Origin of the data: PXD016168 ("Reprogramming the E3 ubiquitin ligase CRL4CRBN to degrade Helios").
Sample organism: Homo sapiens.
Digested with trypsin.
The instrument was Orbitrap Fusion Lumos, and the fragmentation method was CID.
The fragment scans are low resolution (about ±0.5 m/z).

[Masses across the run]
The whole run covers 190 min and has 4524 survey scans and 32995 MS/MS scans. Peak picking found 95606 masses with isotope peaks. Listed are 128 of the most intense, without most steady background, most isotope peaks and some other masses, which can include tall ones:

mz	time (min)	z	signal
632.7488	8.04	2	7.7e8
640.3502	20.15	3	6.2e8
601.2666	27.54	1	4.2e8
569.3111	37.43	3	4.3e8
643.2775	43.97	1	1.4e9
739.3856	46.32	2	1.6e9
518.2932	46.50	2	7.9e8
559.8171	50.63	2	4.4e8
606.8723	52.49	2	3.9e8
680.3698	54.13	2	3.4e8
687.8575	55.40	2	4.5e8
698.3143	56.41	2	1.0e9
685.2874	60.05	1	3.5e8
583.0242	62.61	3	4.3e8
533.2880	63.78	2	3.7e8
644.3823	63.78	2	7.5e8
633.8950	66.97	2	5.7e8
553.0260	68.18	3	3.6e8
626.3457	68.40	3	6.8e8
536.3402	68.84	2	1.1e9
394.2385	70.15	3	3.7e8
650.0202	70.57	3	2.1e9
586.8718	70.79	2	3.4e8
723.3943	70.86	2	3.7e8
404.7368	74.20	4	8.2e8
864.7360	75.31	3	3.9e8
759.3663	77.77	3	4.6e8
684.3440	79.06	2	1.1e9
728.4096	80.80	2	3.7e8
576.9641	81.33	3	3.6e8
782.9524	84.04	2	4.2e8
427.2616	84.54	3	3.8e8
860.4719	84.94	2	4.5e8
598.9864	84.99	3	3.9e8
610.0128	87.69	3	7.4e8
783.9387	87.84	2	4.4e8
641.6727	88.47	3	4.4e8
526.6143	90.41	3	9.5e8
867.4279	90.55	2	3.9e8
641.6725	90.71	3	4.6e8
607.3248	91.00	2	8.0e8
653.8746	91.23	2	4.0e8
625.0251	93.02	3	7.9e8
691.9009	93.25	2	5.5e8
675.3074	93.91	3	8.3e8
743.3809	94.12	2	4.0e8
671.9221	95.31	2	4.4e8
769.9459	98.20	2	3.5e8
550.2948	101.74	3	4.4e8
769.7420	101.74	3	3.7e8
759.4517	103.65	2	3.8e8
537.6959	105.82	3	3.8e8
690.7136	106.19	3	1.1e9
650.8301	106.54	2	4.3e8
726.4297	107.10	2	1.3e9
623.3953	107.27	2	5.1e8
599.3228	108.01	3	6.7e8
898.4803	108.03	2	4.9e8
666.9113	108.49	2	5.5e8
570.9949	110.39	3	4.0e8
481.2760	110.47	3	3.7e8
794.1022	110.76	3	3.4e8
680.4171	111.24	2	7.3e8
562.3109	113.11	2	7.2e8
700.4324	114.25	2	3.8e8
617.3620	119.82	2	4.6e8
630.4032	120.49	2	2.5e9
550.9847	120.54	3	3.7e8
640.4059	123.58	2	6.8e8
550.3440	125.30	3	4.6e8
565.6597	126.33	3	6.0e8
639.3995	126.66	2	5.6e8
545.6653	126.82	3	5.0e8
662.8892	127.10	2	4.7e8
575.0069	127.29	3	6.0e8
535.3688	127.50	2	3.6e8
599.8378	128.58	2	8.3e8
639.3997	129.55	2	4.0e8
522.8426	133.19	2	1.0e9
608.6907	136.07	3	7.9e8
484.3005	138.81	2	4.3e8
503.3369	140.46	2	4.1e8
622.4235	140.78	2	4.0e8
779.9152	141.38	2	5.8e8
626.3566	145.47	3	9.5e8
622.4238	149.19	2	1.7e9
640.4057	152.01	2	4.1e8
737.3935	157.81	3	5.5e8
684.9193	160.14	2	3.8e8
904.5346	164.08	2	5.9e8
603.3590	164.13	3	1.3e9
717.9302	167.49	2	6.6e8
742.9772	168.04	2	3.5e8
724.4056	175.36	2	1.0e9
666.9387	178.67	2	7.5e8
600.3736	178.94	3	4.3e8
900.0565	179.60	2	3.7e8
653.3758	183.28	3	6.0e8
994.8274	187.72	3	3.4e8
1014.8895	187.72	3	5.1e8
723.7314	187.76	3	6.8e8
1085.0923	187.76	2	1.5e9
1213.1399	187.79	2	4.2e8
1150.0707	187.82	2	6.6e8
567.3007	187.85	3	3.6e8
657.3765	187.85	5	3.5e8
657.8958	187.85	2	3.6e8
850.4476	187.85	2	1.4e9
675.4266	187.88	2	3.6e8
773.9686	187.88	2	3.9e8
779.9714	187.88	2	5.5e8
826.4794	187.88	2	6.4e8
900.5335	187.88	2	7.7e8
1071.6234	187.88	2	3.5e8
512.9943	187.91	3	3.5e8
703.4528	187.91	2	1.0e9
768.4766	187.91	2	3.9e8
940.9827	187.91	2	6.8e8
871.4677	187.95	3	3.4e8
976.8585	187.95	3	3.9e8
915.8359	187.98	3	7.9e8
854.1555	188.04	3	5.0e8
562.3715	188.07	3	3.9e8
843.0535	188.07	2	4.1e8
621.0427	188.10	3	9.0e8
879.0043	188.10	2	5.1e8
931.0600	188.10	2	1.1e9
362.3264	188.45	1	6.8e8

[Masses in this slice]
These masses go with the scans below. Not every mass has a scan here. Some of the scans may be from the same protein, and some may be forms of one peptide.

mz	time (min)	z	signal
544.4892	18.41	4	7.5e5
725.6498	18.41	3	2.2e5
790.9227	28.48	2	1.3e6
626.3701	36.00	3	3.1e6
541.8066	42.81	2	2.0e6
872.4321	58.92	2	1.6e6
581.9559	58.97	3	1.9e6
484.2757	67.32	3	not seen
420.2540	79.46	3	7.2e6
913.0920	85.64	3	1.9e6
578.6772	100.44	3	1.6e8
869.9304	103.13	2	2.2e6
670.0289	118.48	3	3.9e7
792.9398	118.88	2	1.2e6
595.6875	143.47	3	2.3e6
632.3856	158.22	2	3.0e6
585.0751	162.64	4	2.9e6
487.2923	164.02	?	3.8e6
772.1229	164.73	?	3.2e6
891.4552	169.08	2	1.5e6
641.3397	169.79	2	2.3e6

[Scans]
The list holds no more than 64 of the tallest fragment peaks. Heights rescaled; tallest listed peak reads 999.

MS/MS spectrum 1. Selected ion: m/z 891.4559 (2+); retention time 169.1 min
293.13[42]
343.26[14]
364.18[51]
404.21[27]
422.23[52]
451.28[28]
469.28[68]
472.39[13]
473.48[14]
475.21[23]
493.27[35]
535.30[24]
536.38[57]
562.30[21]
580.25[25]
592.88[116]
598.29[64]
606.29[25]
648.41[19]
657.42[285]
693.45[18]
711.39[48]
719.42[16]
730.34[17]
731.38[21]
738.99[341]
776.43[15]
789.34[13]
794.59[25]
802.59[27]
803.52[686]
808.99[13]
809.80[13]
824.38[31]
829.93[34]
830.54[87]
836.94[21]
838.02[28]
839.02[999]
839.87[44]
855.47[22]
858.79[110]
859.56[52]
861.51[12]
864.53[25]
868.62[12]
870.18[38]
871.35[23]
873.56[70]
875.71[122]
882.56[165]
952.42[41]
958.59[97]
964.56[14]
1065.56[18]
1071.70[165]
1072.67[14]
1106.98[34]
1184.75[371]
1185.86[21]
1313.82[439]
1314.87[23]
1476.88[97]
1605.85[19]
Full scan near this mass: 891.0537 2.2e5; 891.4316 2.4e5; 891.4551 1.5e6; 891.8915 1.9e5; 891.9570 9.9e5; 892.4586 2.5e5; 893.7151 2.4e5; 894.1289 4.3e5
ID: [TMT6plex]-LEGSDVQLLEYEAS (confidence 99%)
From: Dipeptidyl peptidase 3 (DPP3, Q9NY33)
Identified fragments:
293.13[42] [?]
343.26[14] [?]
364.18[51] [?]
404.21[27] [?]
422.23[52] [?]
451.28[28] [y4-H2O]
469.28[68] [y4]
472.39[13] [b2]
473.48[14] [?]
475.21[23] [?]
493.27[35] [?]
535.30[24] [?]
536.38[57] [?]
562.30[21] [?]
580.25[25] [y5-H2O]
592.88[116] [?]
598.29[64] [y5]
606.29[25] [?]
648.41[19] [?]
657.42[285] [?]
693.45[18] [?]
711.39[48] [y6]
719.42[16] [?]
730.34[17] [?]
731.38[21] [b5]
738.99[341] [?]
776.43[15] [?]
789.34[13] [?]
794.59[25] [?]
802.59[27] [a6]
803.52[686] [?]
808.99[13] [?]
809.80[13] [?]
824.38[31] [y7]
829.93[34] [?]
830.54[87] [b6]
836.94[21] [?]
838.02[28] [?]
839.02[999] [?]
839.87[44] [?]
855.47[22] [?]
858.79[110] [?]
859.56[52] [?]
861.51[12] [?]
864.53[25] [?]
868.62[12] [?]
870.18[38] [?]
871.35[23] [?]
873.56[70] [?]
875.71[122] [?]
882.56[165] [parent-H2O++]
952.42[41] [y8]
958.59[97] [b7]
964.56[14] [?]
1065.56[18] [?]
1071.70[165] [b8]
1072.67[14] [b8 iso1]
1106.98[34] [?]
1184.75[371] [b9]
1185.86[21] [b9 iso1]
1313.82[439] [b10]
1314.87[23] [b10 iso1]
1476.88[97] [b11]
1605.85[19] [?]

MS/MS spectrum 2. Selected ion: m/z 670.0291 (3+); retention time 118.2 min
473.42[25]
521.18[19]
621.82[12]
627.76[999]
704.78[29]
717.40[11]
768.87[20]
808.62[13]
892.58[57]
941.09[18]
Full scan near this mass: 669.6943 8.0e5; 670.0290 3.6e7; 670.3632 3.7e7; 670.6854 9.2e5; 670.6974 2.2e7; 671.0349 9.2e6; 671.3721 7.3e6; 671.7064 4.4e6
ID: GAPPSSNIEDFHGLLPK[TMT6plex] (confidence 25%); alternatively something else (confidence 75%)
From: Matrin-3 (MATR3, P43243), if the peptide is right
Identified fragments:
473.42[25] [y2]
521.18[19] [?]
621.82[12] [?]
627.76[999] [y15+++]
704.78[29] [?]
717.40[11] [?]
768.87[20] [b15++]
808.62[13] [?]
892.58[57] [?]
941.09[18] [?]

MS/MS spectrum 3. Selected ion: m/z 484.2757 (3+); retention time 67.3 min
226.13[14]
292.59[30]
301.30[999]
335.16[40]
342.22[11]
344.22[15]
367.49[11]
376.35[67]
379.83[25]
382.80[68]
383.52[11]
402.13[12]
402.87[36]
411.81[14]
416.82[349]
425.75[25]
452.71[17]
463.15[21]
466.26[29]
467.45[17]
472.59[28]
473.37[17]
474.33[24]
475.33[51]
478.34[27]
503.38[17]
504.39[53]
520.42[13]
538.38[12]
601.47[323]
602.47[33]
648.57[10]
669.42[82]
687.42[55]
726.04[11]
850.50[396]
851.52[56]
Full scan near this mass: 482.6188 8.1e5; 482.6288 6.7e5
ID: [TMT6plex]-LC[Carbamidomethyl]PSYPQK[TMT6plex] (confidence 99%)
From: Phosphatidylinositol-3,5-bisphosphate 3-phosphatase MTMR4 (MTMR4, Q9NYA4)
Identified fragments:
226.13[14] [?]
292.59[30] [?]
301.30[999] [y3++]
335.16[40] [?]
342.22[11] [?]
344.22[15] [?]
367.49[11] [?]
376.35[67] [y1]
379.83[25] [?]
382.80[68] [y4++]
383.52[11] [?]
402.13[12] [?]
402.87[36] [?]
411.81[14] [?]
416.82[349] [b5-H2O++]
425.75[25] [b5++]
452.71[17] [?]
463.15[21] [?]
466.26[29] [?]
467.45[17] [?]
472.59[28] [?]
473.37[17] [?]
474.33[24] [b6++]
475.33[51] [?]
478.34[27] [parent-H2O+++]
503.38[17] [b2]
504.39[53] [y2]
520.42[13] [?]
538.38[12] [?]
601.47[323] [y3]
602.47[33] [y3 iso1]
648.57[10] [?]
669.42[82] [b4-H2O]
687.42[55] [b4]
726.04[11] [?]
850.50[396] [b5]
851.52[56] [?]

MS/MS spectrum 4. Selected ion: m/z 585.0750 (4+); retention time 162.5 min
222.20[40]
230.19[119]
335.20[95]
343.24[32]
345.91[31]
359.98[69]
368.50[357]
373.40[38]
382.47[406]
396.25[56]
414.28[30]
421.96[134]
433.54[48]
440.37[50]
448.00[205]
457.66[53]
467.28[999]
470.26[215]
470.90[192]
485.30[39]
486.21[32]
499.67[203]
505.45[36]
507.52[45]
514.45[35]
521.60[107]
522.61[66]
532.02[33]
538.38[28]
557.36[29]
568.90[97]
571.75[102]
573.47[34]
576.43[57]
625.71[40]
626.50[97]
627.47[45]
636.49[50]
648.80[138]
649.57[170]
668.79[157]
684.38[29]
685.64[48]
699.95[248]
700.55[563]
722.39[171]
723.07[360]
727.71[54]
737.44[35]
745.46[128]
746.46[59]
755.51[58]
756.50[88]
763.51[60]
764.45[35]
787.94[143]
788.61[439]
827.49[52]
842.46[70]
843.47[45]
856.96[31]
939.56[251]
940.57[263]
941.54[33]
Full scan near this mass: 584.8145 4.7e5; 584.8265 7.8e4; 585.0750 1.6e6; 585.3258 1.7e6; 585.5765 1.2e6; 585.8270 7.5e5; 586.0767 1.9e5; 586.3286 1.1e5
ID: [TMT6plex]-PLWHMFK[TMT6plex]PPPALEC[Carbamidomethyl]R (confidence 99%)
From: Rho-associated protein kinase 2 (ROCK2, O75116)
Identified fragments:
222.20[40] [?]
230.19[119] [?]
335.20[95] [y2]
343.24[32] [?]
345.91[31] [?]
359.98[69] [?]
368.50[357] [?]
373.40[38] [?]
382.47[406] [b4++]
396.25[56] [?]
414.28[30] [?]
421.96[134] [y7++]
433.54[48] [?]
440.37[50] [b2]
448.00[205] [b5++]
457.66[53] [?]
467.28[999] [b7+++]
470.26[215] [y8++]
470.90[192] [?]
485.30[39] [?]
486.21[32] [?]
499.67[203] [b8+++]
505.45[36] [?]
507.52[45] [?]
514.45[35] [?]
521.60[107] [b6++]
522.61[66] [?]
532.02[33] [?]
538.38[28] [?]
557.36[29] [?]
568.90[97] [?]
571.75[102] [y12+++]
573.47[34] [?]
576.43[57] [?]
625.71[40] [?]
626.50[97] [b3]
627.47[45] [b3 iso1]
636.49[50] [?]
648.80[138] [y9++]
649.57[170] [?]
668.79[157] [b13+++]
684.38[29] [?]
685.64[48] [?]
699.95[248] [b7++]
700.55[563] [?]
722.39[171] [y10++]
723.07[360] [?]
727.71[54] [?]
737.44[35] [?]
745.46[128] [y6]
746.46[59] [y6 iso1]
755.51[58] [?]
756.50[88] [?]
763.51[60] [b4]
764.45[35] [b4 iso1]
787.94[143] [y11++ or b9-H2O++]
788.61[439] [?]
827.49[52] [?]
842.46[70] [y7]
843.47[45] [y7 iso1]
856.96[31] [?]
939.56[251] [y8]
940.57[263] [y13-H2O++]
941.54[33] [?]

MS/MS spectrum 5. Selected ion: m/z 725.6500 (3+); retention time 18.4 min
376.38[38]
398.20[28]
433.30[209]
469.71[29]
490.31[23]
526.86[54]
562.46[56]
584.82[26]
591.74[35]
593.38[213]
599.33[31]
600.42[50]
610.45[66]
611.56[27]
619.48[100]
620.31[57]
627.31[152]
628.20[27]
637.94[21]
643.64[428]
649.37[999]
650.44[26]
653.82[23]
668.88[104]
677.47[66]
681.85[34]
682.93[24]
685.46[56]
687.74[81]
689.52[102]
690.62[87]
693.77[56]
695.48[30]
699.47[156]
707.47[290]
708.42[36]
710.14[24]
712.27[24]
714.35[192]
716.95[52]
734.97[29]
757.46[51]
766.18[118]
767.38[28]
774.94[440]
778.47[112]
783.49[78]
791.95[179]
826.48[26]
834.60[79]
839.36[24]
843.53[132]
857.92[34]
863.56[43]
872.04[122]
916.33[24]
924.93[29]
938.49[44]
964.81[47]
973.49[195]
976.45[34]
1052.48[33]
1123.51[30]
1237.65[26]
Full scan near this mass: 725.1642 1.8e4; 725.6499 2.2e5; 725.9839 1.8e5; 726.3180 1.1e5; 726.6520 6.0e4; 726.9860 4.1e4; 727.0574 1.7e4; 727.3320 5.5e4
ID: NDPYHPDHFNC[Carbamidomethyl]ANC[Carbamidomethyl]GK[TMT6plex] (confidence 99%)
From: LIM and senescent cell antigen-like-containing domain protein 1 (LIMS1, P48059)
Identified fragments:
376.38[38] [y1]
398.20[28] [?]
433.30[209] [y2]
469.71[29] [?]
490.31[23] [b4]
526.86[54] [?]
562.46[56] [?]
584.82[26] [?]
591.74[35] [?]
593.38[213] [y3]
599.33[31] [a5]
600.42[50] [y8++]
610.45[66] [?]
611.56[27] [?]
619.48[100] [b10++]
620.31[57] [?]
627.31[152] [b5]
628.20[27] [b5 iso1]
637.94[21] [?]
643.64[428] [?]
649.37[999] [y14+++]
650.44[26] [?]
653.82[23] [?]
668.88[104] [y9++]
677.47[66] [?]
681.85[34] [?]
682.93[24] [?]
685.46[56] [?]
687.74[81] [y15+++]
689.52[102] [?]
690.62[87] [?]
693.77[56] [?]
695.48[30] [?]
699.47[156] [b11++]
707.47[290] [y4]
708.42[36] [y4 iso1]
710.14[24] [?]
712.27[24] [?]
714.35[192] [?]
716.95[52] [?]
734.97[29] [b12++]
757.46[51] [?]
766.18[118] [?]
767.38[28] [?]
774.94[440] [y11++]
778.47[112] [y5]
783.49[78] [?]
791.95[179] [b13++]
826.48[26] [?]
834.60[79] [?]
839.36[24] [b7]
843.53[132] [y12++]
857.92[34] [?]
863.56[43] [?]
872.04[122] [b14++]
916.33[24] [?]
924.93[29] [y13++]
938.49[44] [y6]
964.81[47] [?]
973.49[195] [y14++]
976.45[34] [b8]
1052.48[33] [y7]
1123.51[30] [b9]
1237.65[26] [b10]

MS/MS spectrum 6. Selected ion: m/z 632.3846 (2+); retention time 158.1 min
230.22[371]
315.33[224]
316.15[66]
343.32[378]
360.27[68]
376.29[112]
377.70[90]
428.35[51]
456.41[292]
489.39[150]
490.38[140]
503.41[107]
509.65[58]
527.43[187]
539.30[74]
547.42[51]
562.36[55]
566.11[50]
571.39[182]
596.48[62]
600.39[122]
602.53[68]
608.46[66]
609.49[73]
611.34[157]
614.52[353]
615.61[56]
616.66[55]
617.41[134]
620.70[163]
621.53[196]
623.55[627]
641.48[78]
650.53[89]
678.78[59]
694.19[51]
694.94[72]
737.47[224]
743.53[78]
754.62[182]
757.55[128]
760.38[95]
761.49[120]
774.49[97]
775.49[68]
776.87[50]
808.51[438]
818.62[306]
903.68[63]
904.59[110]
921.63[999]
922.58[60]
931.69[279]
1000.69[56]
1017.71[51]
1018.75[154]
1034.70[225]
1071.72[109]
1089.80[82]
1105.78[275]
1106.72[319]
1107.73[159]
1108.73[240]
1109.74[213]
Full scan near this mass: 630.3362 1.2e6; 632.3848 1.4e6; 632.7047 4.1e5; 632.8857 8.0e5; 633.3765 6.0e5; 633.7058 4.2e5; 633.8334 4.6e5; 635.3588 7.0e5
ID: [TMT6plex]-ILASFGLSAR (confidence 99%)
From: Matrin-3 (MATR3, P43243)
Identified fragments:
230.22[371] [?]
315.33[224] [a1]
316.15[66] [?]
343.32[378] [b1]
360.27[68] [y7-H2O++]
376.29[112] [?]
377.70[90] [?]
428.35[51] [?]
456.41[292] [b2]
489.39[150] [?]
490.38[140] [?]
503.41[107] [y5]
509.65[58] [?]
527.43[187] [b3]
539.30[74] [?]
547.42[51] [?]
562.36[55] [?]
566.11[50] [?]
571.39[182] [?]
596.48[62] [b4-H2O]
600.39[122] [?]
602.53[68] [?]
608.46[66] [?]
609.49[73] [?]
611.34[157] [?]
614.52[353] [b4]
615.61[56] [b4 iso1]
616.66[55] [?]
617.41[134] [?]
620.70[163] [?]
621.53[196] [?]
623.55[627] [parent-H2O++]
641.48[78] [?]
650.53[89] [y6]
678.78[59] [?]
694.19[51] [?]
694.94[72] [?]
737.47[224] [y7]
743.53[78] [b5-H2O]
754.62[182] [?]
757.55[128] [?]
760.38[95] [?]
761.49[120] [b5]
774.49[97] [?]
775.49[68] [?]
776.87[50] [?]
808.51[438] [y8]
818.62[306] [b6]
903.68[63] [?]
904.59[110] [y9-NH3]
921.63[999] [y9]
922.58[60] [y9 iso1]
931.69[279] [b7]
1000.69[56] [b8-H2O]
1017.71[51] [?]
1018.75[154] [b8]
1034.70[225] [?]
1071.72[109] [b9-H2O]
1089.80[82] [b9]
1105.78[275] [?]
1106.72[319] [?]
1107.73[159] [?]
1108.73[240] [?]
1109.74[213] [?]

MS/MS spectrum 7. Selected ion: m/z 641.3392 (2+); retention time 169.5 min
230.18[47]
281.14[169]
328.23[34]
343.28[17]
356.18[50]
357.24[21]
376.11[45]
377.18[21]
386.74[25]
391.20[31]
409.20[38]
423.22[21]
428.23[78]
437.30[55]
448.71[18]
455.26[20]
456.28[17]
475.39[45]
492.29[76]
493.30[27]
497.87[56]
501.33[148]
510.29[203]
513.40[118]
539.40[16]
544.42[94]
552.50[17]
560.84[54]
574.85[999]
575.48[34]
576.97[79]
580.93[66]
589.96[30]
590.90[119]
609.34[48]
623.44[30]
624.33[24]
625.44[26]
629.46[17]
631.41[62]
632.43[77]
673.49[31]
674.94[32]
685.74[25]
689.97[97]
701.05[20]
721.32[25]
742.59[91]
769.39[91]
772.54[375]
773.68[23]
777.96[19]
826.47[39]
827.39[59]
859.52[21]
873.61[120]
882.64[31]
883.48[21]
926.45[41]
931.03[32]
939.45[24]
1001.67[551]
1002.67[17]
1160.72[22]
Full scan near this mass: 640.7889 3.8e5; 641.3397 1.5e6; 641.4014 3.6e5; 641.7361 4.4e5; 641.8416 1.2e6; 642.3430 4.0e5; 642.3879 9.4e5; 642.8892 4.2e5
ID: [TMT6plex]-LGIC[Carbamidomethyl]VTQFD (confidence 99%)
From: Selenocysteine-specific elongation factor (EEFSEC, P57772)
Identified fragments:
230.18[47] [?]
281.14[169] [y2]
328.23[34] [?]
343.28[17] [b1]
356.18[50] [?]
357.24[21] [?]
376.11[45] [?]
377.18[21] [?]
386.74[25] [?]
391.20[31] [y3-H2O]
409.20[38] [y3]
423.22[21] [?]
428.23[78] [?]
437.30[55] [?]
448.71[18] [?]
455.26[20] [?]
456.28[17] [?]
475.39[45] [?]
492.29[76] [y4-H2O]
493.30[27] [?]
497.87[56] [?]
501.33[148] [?]
510.29[203] [y4]
513.40[118] [b3]
539.40[16] [?]
544.42[94] [?]
552.50[17] [?]
560.84[54] [?]
574.85[999] [?]
575.48[34] [?]
576.97[79] [?]
580.93[66] [?]
589.96[30] [?]
590.90[119] [?]
609.34[48] [y5]
623.44[30] [?]
624.33[24] [?]
625.44[26] [?]
629.46[17] [?]
631.41[62] [?]
632.43[77] [parent-H2O++]
673.49[31] [b4]
674.94[32] [?]
685.74[25] [?]
689.97[97] [?]
701.05[20] [?]
721.32[25] [?]
742.59[91] [?]
769.39[91] [y6]
772.54[375] [b5]
773.68[23] [b5 iso1]
777.96[19] [?]
826.47[39] [?]
827.39[59] [?]
859.52[21] [?]
873.61[120] [b6]
882.64[31] [?]
883.48[21] [?]
926.45[41] [?]
931.03[32] [?]
939.45[24] [y8]
1001.67[551] [b7]
1002.67[17] [b7 iso1]
1160.72[22] [?]

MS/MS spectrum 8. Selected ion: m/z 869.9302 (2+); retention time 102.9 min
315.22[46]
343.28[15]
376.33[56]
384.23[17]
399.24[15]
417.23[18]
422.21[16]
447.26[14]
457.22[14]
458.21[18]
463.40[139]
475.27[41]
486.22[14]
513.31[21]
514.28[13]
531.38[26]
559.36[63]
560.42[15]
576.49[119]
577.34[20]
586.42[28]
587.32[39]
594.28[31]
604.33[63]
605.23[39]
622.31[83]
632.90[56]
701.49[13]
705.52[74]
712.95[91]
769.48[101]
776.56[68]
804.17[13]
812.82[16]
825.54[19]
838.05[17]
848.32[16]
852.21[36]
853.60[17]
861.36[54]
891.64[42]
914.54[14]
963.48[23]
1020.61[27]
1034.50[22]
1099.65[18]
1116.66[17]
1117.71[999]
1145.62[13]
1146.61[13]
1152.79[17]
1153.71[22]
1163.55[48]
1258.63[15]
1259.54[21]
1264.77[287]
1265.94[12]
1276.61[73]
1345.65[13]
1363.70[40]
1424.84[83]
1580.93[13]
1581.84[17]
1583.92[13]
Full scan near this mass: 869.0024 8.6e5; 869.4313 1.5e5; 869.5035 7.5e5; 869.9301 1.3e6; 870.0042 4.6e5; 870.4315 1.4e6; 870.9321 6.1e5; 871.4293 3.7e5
ID: NSLC[Carbamidomethyl]FPEDAEISK[TMT6plex] (confidence 99%)
From: Rho-associated protein kinase 2 (ROCK2, O75116)
Identified fragments:
315.22[46] [b3]
343.28[15] [?]
376.33[56] [y1]
384.23[17] [?]
399.24[15] [?]
417.23[18] [?]
422.21[16] [?]
447.26[14] [?]
457.22[14] [?]
458.21[18] [?]
463.40[139] [y2]
475.27[41] [b4]
486.22[14] [?]
513.31[21] [?]
514.28[13] [?]
531.38[26] [?]
559.36[63] [?]
560.42[15] [?]
576.49[119] [y3]
577.34[20] [y3 iso1]
586.42[28] [?]
587.32[39] [?]
594.28[31] [a5]
604.33[63] [b5-H2O]
605.23[39] [?]
622.31[83] [b5]
632.90[56] [y9++]
701.49[13] [?]
705.52[74] [y4]
712.95[91] [y10++]
769.48[101] [y11++]
776.56[68] [y5]
804.17[13] [?]
812.82[16] [?]
825.54[19] [?]
838.05[17] [?]
848.32[16] [?]
852.21[36] [?]
853.60[17] [?]
861.36[54] [?]
891.64[42] [y6]
914.54[14] [?]
963.48[23] [b8]
1020.61[27] [y7]
1034.50[22] [b9]
1099.65[18] [?]
1116.66[17] [?]
1117.71[999] [y8]
1145.62[13] [?]
1146.61[13] [?]
1152.79[17] [?]
1153.71[22] [?]
1163.55[48] [b10]
1258.63[15] [?]
1259.54[21] [b11-NH3]
1264.77[287] [y9]
1265.94[12] [y9 iso1]
1276.61[73] [b11]
1345.65[13] [?]
1363.70[40] [b12]
1424.84[83] [y10]
1580.93[13] [?]
1581.84[17] [?]
1583.92[13] [?]

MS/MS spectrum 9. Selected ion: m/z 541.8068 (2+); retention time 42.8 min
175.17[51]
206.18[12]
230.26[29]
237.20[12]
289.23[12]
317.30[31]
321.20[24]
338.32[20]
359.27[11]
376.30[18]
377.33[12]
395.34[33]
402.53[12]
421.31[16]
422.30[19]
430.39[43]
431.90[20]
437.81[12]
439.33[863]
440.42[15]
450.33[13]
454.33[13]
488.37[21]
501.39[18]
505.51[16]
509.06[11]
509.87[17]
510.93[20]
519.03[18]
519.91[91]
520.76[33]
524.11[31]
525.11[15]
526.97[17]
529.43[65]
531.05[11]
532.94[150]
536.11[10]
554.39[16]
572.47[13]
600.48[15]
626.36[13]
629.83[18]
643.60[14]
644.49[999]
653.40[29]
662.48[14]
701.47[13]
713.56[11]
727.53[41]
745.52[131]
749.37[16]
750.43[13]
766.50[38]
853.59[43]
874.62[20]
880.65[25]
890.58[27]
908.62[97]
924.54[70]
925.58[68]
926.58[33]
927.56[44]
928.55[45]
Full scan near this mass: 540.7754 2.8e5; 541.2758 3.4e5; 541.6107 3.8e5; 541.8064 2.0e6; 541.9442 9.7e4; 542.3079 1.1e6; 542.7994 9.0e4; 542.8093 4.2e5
ID: [TMT6plex]-SLVDTYR (confidence 99%)
From: Nuclear factor NF-kappa-B p100 subunit (NFKB2, Q00653)
Identified fragments:
175.17[51] [y1]
206.18[12] [?]
230.26[29] [?]
237.20[12] [?]
289.23[12] [?]
317.30[31] [b1]
321.20[24] [y2-NH3]
338.32[20] [y2]
359.27[11] [?]
376.30[18] [?]
377.33[12] [?]
395.34[33] [?]
402.53[12] [?]
421.31[16] [?]
422.30[19] [?]
430.39[43] [b2]
431.90[20] [?]
437.81[12] [?]
439.33[863] [y3]
440.42[15] [y3 iso1]
450.33[13] [?]
454.33[13] [?]
488.37[21] [?]
501.39[18] [?]
505.51[16] [?]
509.06[11] [?]
509.87[17] [?]
510.93[20] [?]
519.03[18] [?]
519.91[91] [?]
520.76[33] [?]
524.11[31] [?]
525.11[15] [?]
526.97[17] [?]
529.43[65] [b3]
531.05[11] [?]
532.94[150] [parent-H2O++]
536.11[10] [?]
554.39[16] [?]
572.47[13] [?]
600.48[15] [?]
626.36[13] [?]
629.83[18] [?]
643.60[14] [?]
644.49[999] [b4]
653.40[29] [y5]
662.48[14] [?]
701.47[13] [?]
713.56[11] [?]
727.53[41] [b5-H2O]
745.52[131] [b5]
749.37[16] [?]
750.43[13] [?]
766.50[38] [y6]
853.59[43] [?]
874.62[20] [?]
880.65[25] [a6]
890.58[27] [b6-H2O]
908.62[97] [b6]
924.54[70] [?]
925.58[68] [?]
926.58[33] [?]
927.56[44] [?]
928.55[45] [?]

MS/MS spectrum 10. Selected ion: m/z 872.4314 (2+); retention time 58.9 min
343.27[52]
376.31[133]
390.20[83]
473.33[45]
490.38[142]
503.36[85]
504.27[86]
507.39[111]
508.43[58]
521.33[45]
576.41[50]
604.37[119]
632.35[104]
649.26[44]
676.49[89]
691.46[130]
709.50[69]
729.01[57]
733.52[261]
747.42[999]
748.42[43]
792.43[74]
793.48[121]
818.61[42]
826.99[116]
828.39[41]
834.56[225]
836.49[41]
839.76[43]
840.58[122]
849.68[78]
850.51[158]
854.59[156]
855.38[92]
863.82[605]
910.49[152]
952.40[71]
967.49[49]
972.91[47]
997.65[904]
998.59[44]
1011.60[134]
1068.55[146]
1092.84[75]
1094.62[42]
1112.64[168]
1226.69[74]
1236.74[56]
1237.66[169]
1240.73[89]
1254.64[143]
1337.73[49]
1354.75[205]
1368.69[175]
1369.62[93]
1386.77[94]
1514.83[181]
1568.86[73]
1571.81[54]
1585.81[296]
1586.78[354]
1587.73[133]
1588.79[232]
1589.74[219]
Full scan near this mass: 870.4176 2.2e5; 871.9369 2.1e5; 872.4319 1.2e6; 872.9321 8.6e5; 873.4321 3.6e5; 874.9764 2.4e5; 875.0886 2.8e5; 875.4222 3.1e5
ID: [TMT6plex]-C[Carbamidomethyl]NQDYTGWNK[TMT6plex] (confidence 99%)
From: Ubiquitin carboxyl-terminal hydrolase 37 (USP37, Q86T82)
Identified fragments:
343.27[52] [?]
376.31[133] [y1]
390.20[83] [b1]
473.33[45] [y2-NH3]
490.38[142] [y2]
503.36[85] [?]
504.27[86] [b2]
507.39[111] [?]
508.43[58] [?]
521.33[45] [?]
576.41[50] [?]
604.37[119] [a3]
632.35[104] [b3]
649.26[44] [?]
676.49[89] [y3]
691.46[130] [?]
709.50[69] [?]
729.01[57] [?]
733.52[261] [y4]
747.42[999] [b4]
748.42[43] [b4 iso1]
792.43[74] [?]
793.48[121] [?]
818.61[42] [?]
826.99[116] [?]
828.39[41] [?]
834.56[225] [y5]
836.49[41] [?]
839.76[43] [?]
840.58[122] [?]
849.68[78] [?]
850.51[158] [?]
854.59[156] [?]
855.38[92] [?]
863.82[605] [parent-H2O++]
910.49[152] [b5]
952.40[71] [?]
967.49[49] [?]
972.91[47] [?]
997.65[904] [y6]
998.59[44] [y6 iso1]
1011.60[134] [b6]
1068.55[146] [b7]
1092.84[75] [?]
1094.62[42] [y7-H2O]
1112.64[168] [y7]
1226.69[74] [a8]
1236.74[56] [b8-H2O]
1237.66[169] [b8-NH3]
1240.73[89] [y8]
1254.64[143] [b8]
1337.73[49] [y9-NH3]
1354.75[205] [y9]
1368.69[175] [b9]
1369.62[93] [b9 iso1]
1386.77[94] [?]
1514.83[181] [?]
1568.86[73] [?]
1571.81[54] [?]
1585.81[296] [?]
1586.78[354] [?]
1587.73[133] [?]
1588.79[232] [?]
1589.74[219] [?]

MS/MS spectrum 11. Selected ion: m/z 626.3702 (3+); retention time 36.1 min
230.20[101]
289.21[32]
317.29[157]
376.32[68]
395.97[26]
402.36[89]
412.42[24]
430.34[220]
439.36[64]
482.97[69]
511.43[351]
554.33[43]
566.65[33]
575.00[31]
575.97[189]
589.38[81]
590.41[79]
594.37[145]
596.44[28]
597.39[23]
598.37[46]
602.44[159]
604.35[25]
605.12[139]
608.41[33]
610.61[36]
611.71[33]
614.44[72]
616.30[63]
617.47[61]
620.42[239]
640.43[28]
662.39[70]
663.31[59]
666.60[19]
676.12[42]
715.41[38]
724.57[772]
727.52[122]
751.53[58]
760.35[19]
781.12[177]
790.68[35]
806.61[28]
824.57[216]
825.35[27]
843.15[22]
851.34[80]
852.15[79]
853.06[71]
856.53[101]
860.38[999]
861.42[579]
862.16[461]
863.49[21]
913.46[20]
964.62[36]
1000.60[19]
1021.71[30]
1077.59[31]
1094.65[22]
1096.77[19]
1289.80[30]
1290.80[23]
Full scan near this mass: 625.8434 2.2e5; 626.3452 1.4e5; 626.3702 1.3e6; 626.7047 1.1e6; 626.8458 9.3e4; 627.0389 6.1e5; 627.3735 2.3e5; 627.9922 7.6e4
ID: [TMT6plex]-SLPAEEGSSGK[TMT6plex]K[TMT6plex] (confidence 99%)
From: G patch domain-containing protein 8 (GPATCH8, Q9UKJ3)
Identified fragments:
230.20[101] [?]
289.21[32] [a1]
317.29[157] [b1]
376.32[68] [y1]
395.97[26] [y3++]
402.36[89] [a2]
412.42[24] [b2-H2O]
430.34[220] [b2]
439.36[64] [y4++]
482.97[69] [y5++]
511.43[351] [y6++]
554.33[43] [?]
566.65[33] [?]
575.00[31] [?]
575.97[189] [y7++]
589.38[81] [?]
590.41[79] [?]
594.37[145] [?]
596.44[28] [?]
597.39[23] [?]
598.37[46] [b4]
602.44[159] [?]
604.35[25] [?]
605.12[139] [?]
608.41[33] [?]
610.61[36] [?]
611.71[33] [?]
614.44[72] [?]
616.30[63] [?]
617.47[61] [?]
620.42[239] [parent-H2O+++]
640.43[28] [y8++]
662.39[70] [?]
663.31[59] [?]
666.60[19] [?]
676.12[42] [y9++]
715.41[38] [?]
724.57[772] [y10++]
727.52[122] [b5]
751.53[58] [b11++]
760.35[19] [?]
781.12[177] [y11++]
790.68[35] [y3]
806.61[28] [?]
824.57[216] [?]
825.35[27] [?]
843.15[22] [?]
851.34[80] [?]
852.15[79] [?]
853.06[71] [?]
856.53[101] [b6]
860.38[999] [?]
861.42[579] [?]
862.16[461] [?]
863.49[21] [?]
913.46[20] [b7]
964.62[36] [y5]
1000.60[19] [b8]
1021.71[30] [y6]
1077.59[31] [?]
1094.65[22] [?]
1096.77[19] [?]
1289.80[30] [?]
1290.80[23] [?]

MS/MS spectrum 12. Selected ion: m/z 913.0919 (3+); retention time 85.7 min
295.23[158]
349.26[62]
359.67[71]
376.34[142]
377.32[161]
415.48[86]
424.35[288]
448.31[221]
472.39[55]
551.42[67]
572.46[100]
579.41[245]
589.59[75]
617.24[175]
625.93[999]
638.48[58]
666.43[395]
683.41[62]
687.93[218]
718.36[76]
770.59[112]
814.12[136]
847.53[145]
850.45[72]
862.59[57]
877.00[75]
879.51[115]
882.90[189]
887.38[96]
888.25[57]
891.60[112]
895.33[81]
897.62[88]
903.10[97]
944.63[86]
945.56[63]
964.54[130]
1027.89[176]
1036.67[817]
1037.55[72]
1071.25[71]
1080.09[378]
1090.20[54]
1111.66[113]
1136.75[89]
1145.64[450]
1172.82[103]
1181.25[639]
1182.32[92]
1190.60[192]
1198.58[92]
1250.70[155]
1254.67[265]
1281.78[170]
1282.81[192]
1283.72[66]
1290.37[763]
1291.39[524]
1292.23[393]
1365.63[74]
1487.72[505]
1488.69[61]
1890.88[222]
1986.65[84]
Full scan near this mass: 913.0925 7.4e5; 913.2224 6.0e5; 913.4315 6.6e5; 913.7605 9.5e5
ID: [TMT6plex]-FAMSPSNFSSSDC[Carbamidomethyl]QDEEGRK[TMT6plex] (confidence 99%)
From: DNA polymerase subunit gamma-2 (POLG2, Q9UHN1)
Identified fragments:
295.23[158] [y3++]
349.26[62] [a1]
359.67[71] [y4++]
376.34[142] [y1]
377.32[161] [b1]
415.48[86] [?]
424.35[288] [y5++]
448.31[221] [b2]
472.39[55] [?]
551.42[67] [a3]
572.46[100] [y3-NH3]
579.41[245] [b3]
589.59[75] [y3]
617.24[175] [?]
625.93[999] [y8++]
638.48[58] [a4]
666.43[395] [b4]
683.41[62] [y9++]
687.93[218] [?]
718.36[76] [?]
770.59[112] [y11++]
814.12[136] [y12++]
847.53[145] [y5]
850.45[72] [b6]
862.59[57] [?]
877.00[75] [?]
879.51[115] [b14-H2O++]
882.90[189] [?]
887.38[96] [y13++]
888.25[57] [?]
891.60[112] [?]
895.33[81] [?]
897.62[88] [?]
903.10[97] [?]
944.63[86] [y14++]
945.56[63] [?]
964.54[130] [b7]
1027.89[176] [?]
1036.67[817] [y16++]
1037.55[72] [?]
1071.25[71] [y17-H2O++]
1080.09[378] [y17++]
1090.20[54] [?]
1111.66[113] [b8]
1136.75[89] [y18-H2O++]
1145.64[450] [y18++]
1172.82[103] [?]
1181.25[639] [y19++]
1182.32[92] [?]
1190.60[192] [?]
1198.58[92] [b9]
1250.70[155] [y8]
1254.67[265] [?]
1281.78[170] [?]
1282.81[192] [?]
1283.72[66] [?]
1290.37[763] [?]
1291.39[524] [?]
1292.23[393] [?]
1365.63[74] [y9]
1487.72[505] [b12]
1488.69[61] [b12 iso1]
1890.88[222] [b15]
1986.65[84] [?]

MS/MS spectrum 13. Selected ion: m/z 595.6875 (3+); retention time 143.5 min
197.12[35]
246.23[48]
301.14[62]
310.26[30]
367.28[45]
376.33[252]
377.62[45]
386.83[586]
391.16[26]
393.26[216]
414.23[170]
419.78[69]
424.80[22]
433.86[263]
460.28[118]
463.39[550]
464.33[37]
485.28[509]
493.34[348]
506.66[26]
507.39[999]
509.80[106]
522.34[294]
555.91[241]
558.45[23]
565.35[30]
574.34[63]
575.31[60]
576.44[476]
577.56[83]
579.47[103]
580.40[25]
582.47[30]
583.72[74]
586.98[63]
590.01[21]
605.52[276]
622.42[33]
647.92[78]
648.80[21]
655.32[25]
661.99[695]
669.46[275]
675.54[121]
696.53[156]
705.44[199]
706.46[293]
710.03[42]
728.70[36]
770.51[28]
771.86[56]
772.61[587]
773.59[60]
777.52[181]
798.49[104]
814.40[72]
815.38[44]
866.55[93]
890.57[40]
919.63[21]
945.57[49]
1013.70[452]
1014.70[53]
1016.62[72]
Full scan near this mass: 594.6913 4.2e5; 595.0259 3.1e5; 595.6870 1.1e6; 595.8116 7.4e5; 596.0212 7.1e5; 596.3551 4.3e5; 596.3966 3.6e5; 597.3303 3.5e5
ID: [TMT6plex]-HPTGPFFPVLSK[TMT6plex] (confidence 99%)
From: G patch domain-containing protein 8 (GPATCH8, Q9UKJ3)
Identified fragments:
197.12[35] [?]
246.23[48] [?]
301.14[62] [?]
310.26[30] [?]
367.28[45] [b1]
376.33[252] [y1]
377.62[45] [?]
386.83[586] [y5++]
391.16[26] [?]
393.26[216] [?]
414.23[170] [?]
419.78[69] [?]
424.80[22] [?]
433.86[263] [b6++]
460.28[118] [y6++]
463.39[550] [y2]
464.33[37] [?]
485.28[509] [?]
493.34[348] [?]
506.66[26] [?]
507.39[999] [b7++]
509.80[106] [?]
522.34[294] [?]
555.91[241] [b8++]
558.45[23] [y3-H2O]
565.35[30] [b3]
574.34[63] [?]
575.31[60] [?]
576.44[476] [y3]
577.56[83] [y3 iso1]
579.47[103] [?]
580.40[25] [?]
582.47[30] [y8++]
583.72[74] [?]
586.98[63] [?]
590.01[21] [?]
605.52[276] [b9++]
622.42[33] [b4]
647.92[78] [?]
648.80[21] [?]
655.32[25] [?]
661.99[695] [?]
669.46[275] [?]
675.54[121] [y4]
696.53[156] [b11-H2O++]
705.44[199] [b11++]
706.46[293] [?]
710.03[42] [y11++]
728.70[36] [?]
770.51[28] [?]
771.86[56] [?]
772.61[587] [y5]
773.59[60] [y5 iso1]
777.52[181] [?]
798.49[104] [?]
814.40[72] [?]
815.38[44] [?]
866.55[93] [b6]
890.57[40] [?]
919.63[21] [y6]
945.57[49] [?]
1013.70[452] [b7]
1014.70[53] [b7 iso1]
1016.62[72] [?]

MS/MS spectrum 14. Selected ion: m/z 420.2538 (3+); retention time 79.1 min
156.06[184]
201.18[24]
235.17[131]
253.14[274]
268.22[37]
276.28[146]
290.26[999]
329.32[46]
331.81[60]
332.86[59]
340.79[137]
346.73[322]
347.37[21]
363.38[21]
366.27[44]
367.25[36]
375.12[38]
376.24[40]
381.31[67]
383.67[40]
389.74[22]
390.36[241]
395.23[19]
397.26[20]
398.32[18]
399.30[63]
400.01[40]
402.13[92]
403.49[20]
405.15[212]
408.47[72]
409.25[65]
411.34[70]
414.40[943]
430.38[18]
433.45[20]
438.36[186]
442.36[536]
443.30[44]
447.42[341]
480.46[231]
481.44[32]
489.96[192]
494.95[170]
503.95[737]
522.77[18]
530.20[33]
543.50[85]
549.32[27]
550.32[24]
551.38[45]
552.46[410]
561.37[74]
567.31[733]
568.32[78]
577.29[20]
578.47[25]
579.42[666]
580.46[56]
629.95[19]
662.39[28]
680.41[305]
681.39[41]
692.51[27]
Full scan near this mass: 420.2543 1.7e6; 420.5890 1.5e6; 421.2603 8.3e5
ID: [TMT6plex]-VIHLSNLPH (confidence 99%)
From: Matrin-3 (MATR3, P43243)
Identified fragments:
156.06[184] [y1]
201.18[24] [?]
235.17[131] [y2-H2O]
253.14[274] [y2]
268.22[37] [?]
276.28[146] [?]
290.26[999] [b3++]
329.32[46] [b1]
331.81[60] [?]
332.86[59] [?]
340.79[137] [y6++]
346.73[322] [b4++]
347.37[21] [?]
363.38[21] [?]
366.27[44] [y3]
367.25[36] [?]
375.12[38] [?]
376.24[40] [?]
381.31[67] [?]
383.67[40] [?]
389.74[22] [?]
390.36[241] [b5++]
395.23[19] [?]
397.26[20] [?]
398.32[18] [?]
399.30[63] [?]
400.01[40] [?]
402.13[92] [?]
403.49[20] [?]
405.15[212] [?]
408.47[72] [?]
409.25[65] [?]
411.34[70] [?]
414.40[943] [?]
430.38[18] [?]
433.45[20] [?]
438.36[186] [b6-H2O++]
442.36[536] [b2]
443.30[44] [b2 iso1]
447.42[341] [b6++]
480.46[231] [?]
481.44[32] [?]
489.96[192] [?]
494.95[170] [b7-H2O++]
503.95[737] [b7++]
522.77[18] [?]
530.20[33] [?]
543.50[85] [b8-H2O++]
549.32[27] [?]
550.32[24] [?]
551.38[45] [a3]
552.46[410] [b8++]
561.37[74] [b3-H2O]
567.31[733] [y5]
568.32[78] [y5 iso1]
577.29[20] [?]
578.47[25] [?]
579.42[666] [b3]
580.46[56] [b3 iso1]
629.95[19] [?]
662.39[28] [?]
680.41[305] [y6]
681.39[41] [y6 iso1]
692.51[27] [b4]

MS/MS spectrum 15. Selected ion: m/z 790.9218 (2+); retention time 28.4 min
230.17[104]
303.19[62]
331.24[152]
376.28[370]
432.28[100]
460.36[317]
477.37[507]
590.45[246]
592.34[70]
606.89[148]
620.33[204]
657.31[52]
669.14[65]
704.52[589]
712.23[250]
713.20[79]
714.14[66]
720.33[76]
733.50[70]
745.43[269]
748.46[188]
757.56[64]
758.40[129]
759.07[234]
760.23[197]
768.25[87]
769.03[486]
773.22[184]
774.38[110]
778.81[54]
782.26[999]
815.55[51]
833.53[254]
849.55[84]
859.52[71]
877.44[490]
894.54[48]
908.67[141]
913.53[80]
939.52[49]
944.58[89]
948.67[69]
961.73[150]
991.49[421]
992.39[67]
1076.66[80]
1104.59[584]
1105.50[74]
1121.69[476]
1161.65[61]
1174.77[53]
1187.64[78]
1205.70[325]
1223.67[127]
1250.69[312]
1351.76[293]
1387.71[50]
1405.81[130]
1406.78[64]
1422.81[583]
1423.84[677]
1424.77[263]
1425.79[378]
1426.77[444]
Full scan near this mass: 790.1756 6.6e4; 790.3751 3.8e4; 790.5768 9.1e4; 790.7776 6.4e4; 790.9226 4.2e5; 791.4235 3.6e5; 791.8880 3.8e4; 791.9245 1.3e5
ID: [TMT6plex]-TEC[Carbamidomethyl]QENITK[TMT6plex] (confidence 99%)
From: ATPase PAAT (PAAT, Q9H8K7)
Identified fragments:
230.17[104] [?]
303.19[62] [a1]
331.24[152] [b1]
376.28[370] [y1]
432.28[100] [a2]
460.36[317] [b2]
477.37[507] [y2]
590.45[246] [y3]
592.34[70] [a3]
606.89[148] [?]
620.33[204] [b3]
657.31[52] [?]
669.14[65] [?]
704.52[589] [y4]
712.23[250] [?]
713.20[79] [?]
714.14[66] [?]
720.33[76] [a4]
733.50[70] [?]
745.43[269] [?]
748.46[188] [b4]
757.56[64] [?]
758.40[129] [?]
759.07[234] [?]
760.23[197] [?]
768.25[87] [?]
769.03[486] [?]
773.22[184] [?]
774.38[110] [?]
778.81[54] [?]
782.26[999] [parent-H2O++]
815.55[51] [y5-H2O]
833.53[254] [y5]
849.55[84] [?]
859.52[71] [b5-H2O]
877.44[490] [b5]
894.54[48] [?]
908.67[141] [?]
913.53[80] [?]
939.52[49] [?]
944.58[89] [y6-NH3]
948.67[69] [?]
961.73[150] [y6]
991.49[421] [b6]
992.39[67] [b6 iso1]
1076.66[80] [?]
1104.59[584] [b7]
1105.50[74] [b7 iso1]
1121.69[476] [y7]
1161.65[61] [?]
1174.77[53] [?]
1187.64[78] [b8-H2O]
1205.70[325] [b8]
1223.67[127] [?]
1250.69[312] [y8]
1351.76[293] [?]
1387.71[50] [?]
1405.81[130] [?]
1406.78[64] [?]
1422.81[583] [?]
1423.84[677] [?]
1424.77[263] [?]
1425.79[378] [?]
1426.77[444] [?]

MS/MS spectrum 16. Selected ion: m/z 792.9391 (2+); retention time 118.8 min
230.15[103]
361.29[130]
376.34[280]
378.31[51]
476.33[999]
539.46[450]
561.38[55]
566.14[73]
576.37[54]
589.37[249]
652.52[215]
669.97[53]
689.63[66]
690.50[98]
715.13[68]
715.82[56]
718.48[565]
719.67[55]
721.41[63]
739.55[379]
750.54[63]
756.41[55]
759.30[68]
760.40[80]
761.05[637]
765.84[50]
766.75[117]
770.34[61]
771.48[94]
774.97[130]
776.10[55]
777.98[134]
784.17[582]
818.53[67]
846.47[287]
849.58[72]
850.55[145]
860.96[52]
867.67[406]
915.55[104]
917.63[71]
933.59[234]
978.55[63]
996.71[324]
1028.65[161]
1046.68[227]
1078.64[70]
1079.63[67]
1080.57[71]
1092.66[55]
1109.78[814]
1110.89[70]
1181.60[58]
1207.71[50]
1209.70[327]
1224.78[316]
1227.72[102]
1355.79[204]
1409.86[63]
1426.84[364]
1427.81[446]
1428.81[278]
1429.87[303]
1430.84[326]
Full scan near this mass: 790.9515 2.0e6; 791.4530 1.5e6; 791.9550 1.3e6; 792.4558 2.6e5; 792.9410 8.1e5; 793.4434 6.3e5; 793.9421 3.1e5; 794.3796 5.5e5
ID: [TMT6plex]-MDIEQSLYK[TMT6plex] (confidence 99%)
From: SWI/SNF-related matrix-associated actin-dependent regulator of chromatin subfamily A member 1 (SMARCA1, P28370)
Identified fragments:
230.15[103] [?]
361.29[130] [b1]
376.34[280] [y1]
378.31[51] [?]
476.33[999] [b2]
539.46[450] [y2]
561.38[55] [a3]
566.14[73] [?]
576.37[54] [?]
589.37[249] [b3]
652.52[215] [y3]
669.97[53] [?]
689.63[66] [?]
690.50[98] [a4]
715.13[68] [?]
715.82[56] [?]
718.48[565] [b4]
719.67[55] [b4 iso1]
721.41[63] [?]
739.55[379] [y4]
750.54[63] [?]
756.41[55] [?]
759.30[68] [?]
760.40[80] [?]
761.05[637] [?]
765.84[50] [?]
766.75[117] [?]
770.34[61] [?]
771.48[94] [?]
774.97[130] [?]
776.10[55] [?]
777.98[134] [?]
784.17[582] [parent-H2O++]
818.53[67] [a5]
846.47[287] [b5]
849.58[72] [y5-H2O]
850.55[145] [y5-NH3]
860.96[52] [?]
867.67[406] [y5]
915.55[104] [b6-H2O]
917.63[71] [?]
933.59[234] [b6]
978.55[63] [y6-H2O]
996.71[324] [y6]
1028.65[161] [b7-H2O]
1046.68[227] [b7]
1078.64[70] [?]
1079.63[67] [?]
1080.57[71] [?]
1092.66[55] [y7-NH3]
1109.78[814] [y7]
1110.89[70] [y7 iso1]
1181.60[58] [?]
1207.71[50] [y8-NH3]
1209.70[327] [b8]
1224.78[316] [y8]
1227.72[102] [?]
1355.79[204] [?]
1409.86[63] [?]
1426.84[364] [?]
1427.81[446] [?]
1428.81[278] [?]
1429.87[303] [?]
1430.84[326] [?]

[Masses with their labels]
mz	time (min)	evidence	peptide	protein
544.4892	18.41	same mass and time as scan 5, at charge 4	NDPYHPDHFNC[Carbamidomethyl]ANC[Carbamidomethyl]GK[TMT6plex]	LIMS1
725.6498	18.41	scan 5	NDPYHPDHFNC[Carbamidomethyl]ANC[Carbamidomethyl]GK[TMT6plex]	LIMS1
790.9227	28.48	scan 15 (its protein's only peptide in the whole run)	[TMT6plex]-TEC[Carbamidomethyl]QENITK[TMT6plex]	PAAT (rests on one peptide)
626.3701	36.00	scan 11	[TMT6plex]-SLPAEEGSSGK[TMT6plex]K[TMT6plex]	GPATCH8
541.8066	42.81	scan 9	[TMT6plex]-SLVDTYR	NFKB2
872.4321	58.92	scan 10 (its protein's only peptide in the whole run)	[TMT6plex]-C[Carbamidomethyl]NQDYTGWNK[TMT6plex]	USP37 (rests on one peptide)
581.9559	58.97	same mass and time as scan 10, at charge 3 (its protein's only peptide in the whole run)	[TMT6plex]-C[Carbamidomethyl]NQDYTGWNK[TMT6plex]	USP37 (rests on one peptide)
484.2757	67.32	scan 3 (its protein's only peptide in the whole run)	[TMT6plex]-LC[Carbamidomethyl]PSYPQK[TMT6plex]	MTMR4 (rests on one peptide)
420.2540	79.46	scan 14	[TMT6plex]-VIHLSNLPH	MATR3
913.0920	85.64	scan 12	[TMT6plex]-FAMSPSNFSSSDC[Carbamidomethyl]QDEEGRK[TMT6plex]	POLG2
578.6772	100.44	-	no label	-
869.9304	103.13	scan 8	NSLC[Carbamidomethyl]FPEDAEISK[TMT6plex]	ROCK2
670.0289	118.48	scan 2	GAPPSSNIEDFHGLLPK[TMT6plex] (only a guess)	MATR3, if the peptide is right
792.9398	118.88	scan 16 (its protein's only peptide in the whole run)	[TMT6plex]-MDIEQSLYK[TMT6plex]	SMARCA1 (rests on one peptide)
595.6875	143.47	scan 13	[TMT6plex]-HPTGPFFPVLSK[TMT6plex]	GPATCH8
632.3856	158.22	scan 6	[TMT6plex]-ILASFGLSAR	MATR3
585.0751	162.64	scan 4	[TMT6plex]-PLWHMFK[TMT6plex]PPPALEC[Carbamidomethyl]R	ROCK2
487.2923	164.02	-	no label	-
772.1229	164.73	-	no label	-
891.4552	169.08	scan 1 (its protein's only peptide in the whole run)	[TMT6plex]-LEGSDVQLLEYEAS	DPP3 (rests on one peptide)
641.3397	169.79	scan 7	[TMT6plex]-LGIC[Carbamidomethyl]VTQFD	EEFSEC

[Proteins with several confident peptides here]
- Scans 4 and 8: 2 peptides of Rho-associated protein kinase 2 (ROCK2, O75116). These scans cover residues 311-323 and 1280-1294 of its 1388 residues.
- Scans 6 and 14: 2 peptides of Matrin-3 (MATR3, P43243). These scans cover residues 111-120 and 497-505 of its 847 residues. Scan 2 may belong here too.
- Scans 11 and 13: 2 peptides of G patch domain-containing protein 8 (GPATCH8, Q9UKJ3). These scans cover residues 532-543 and 758-769 of its 1502 residues.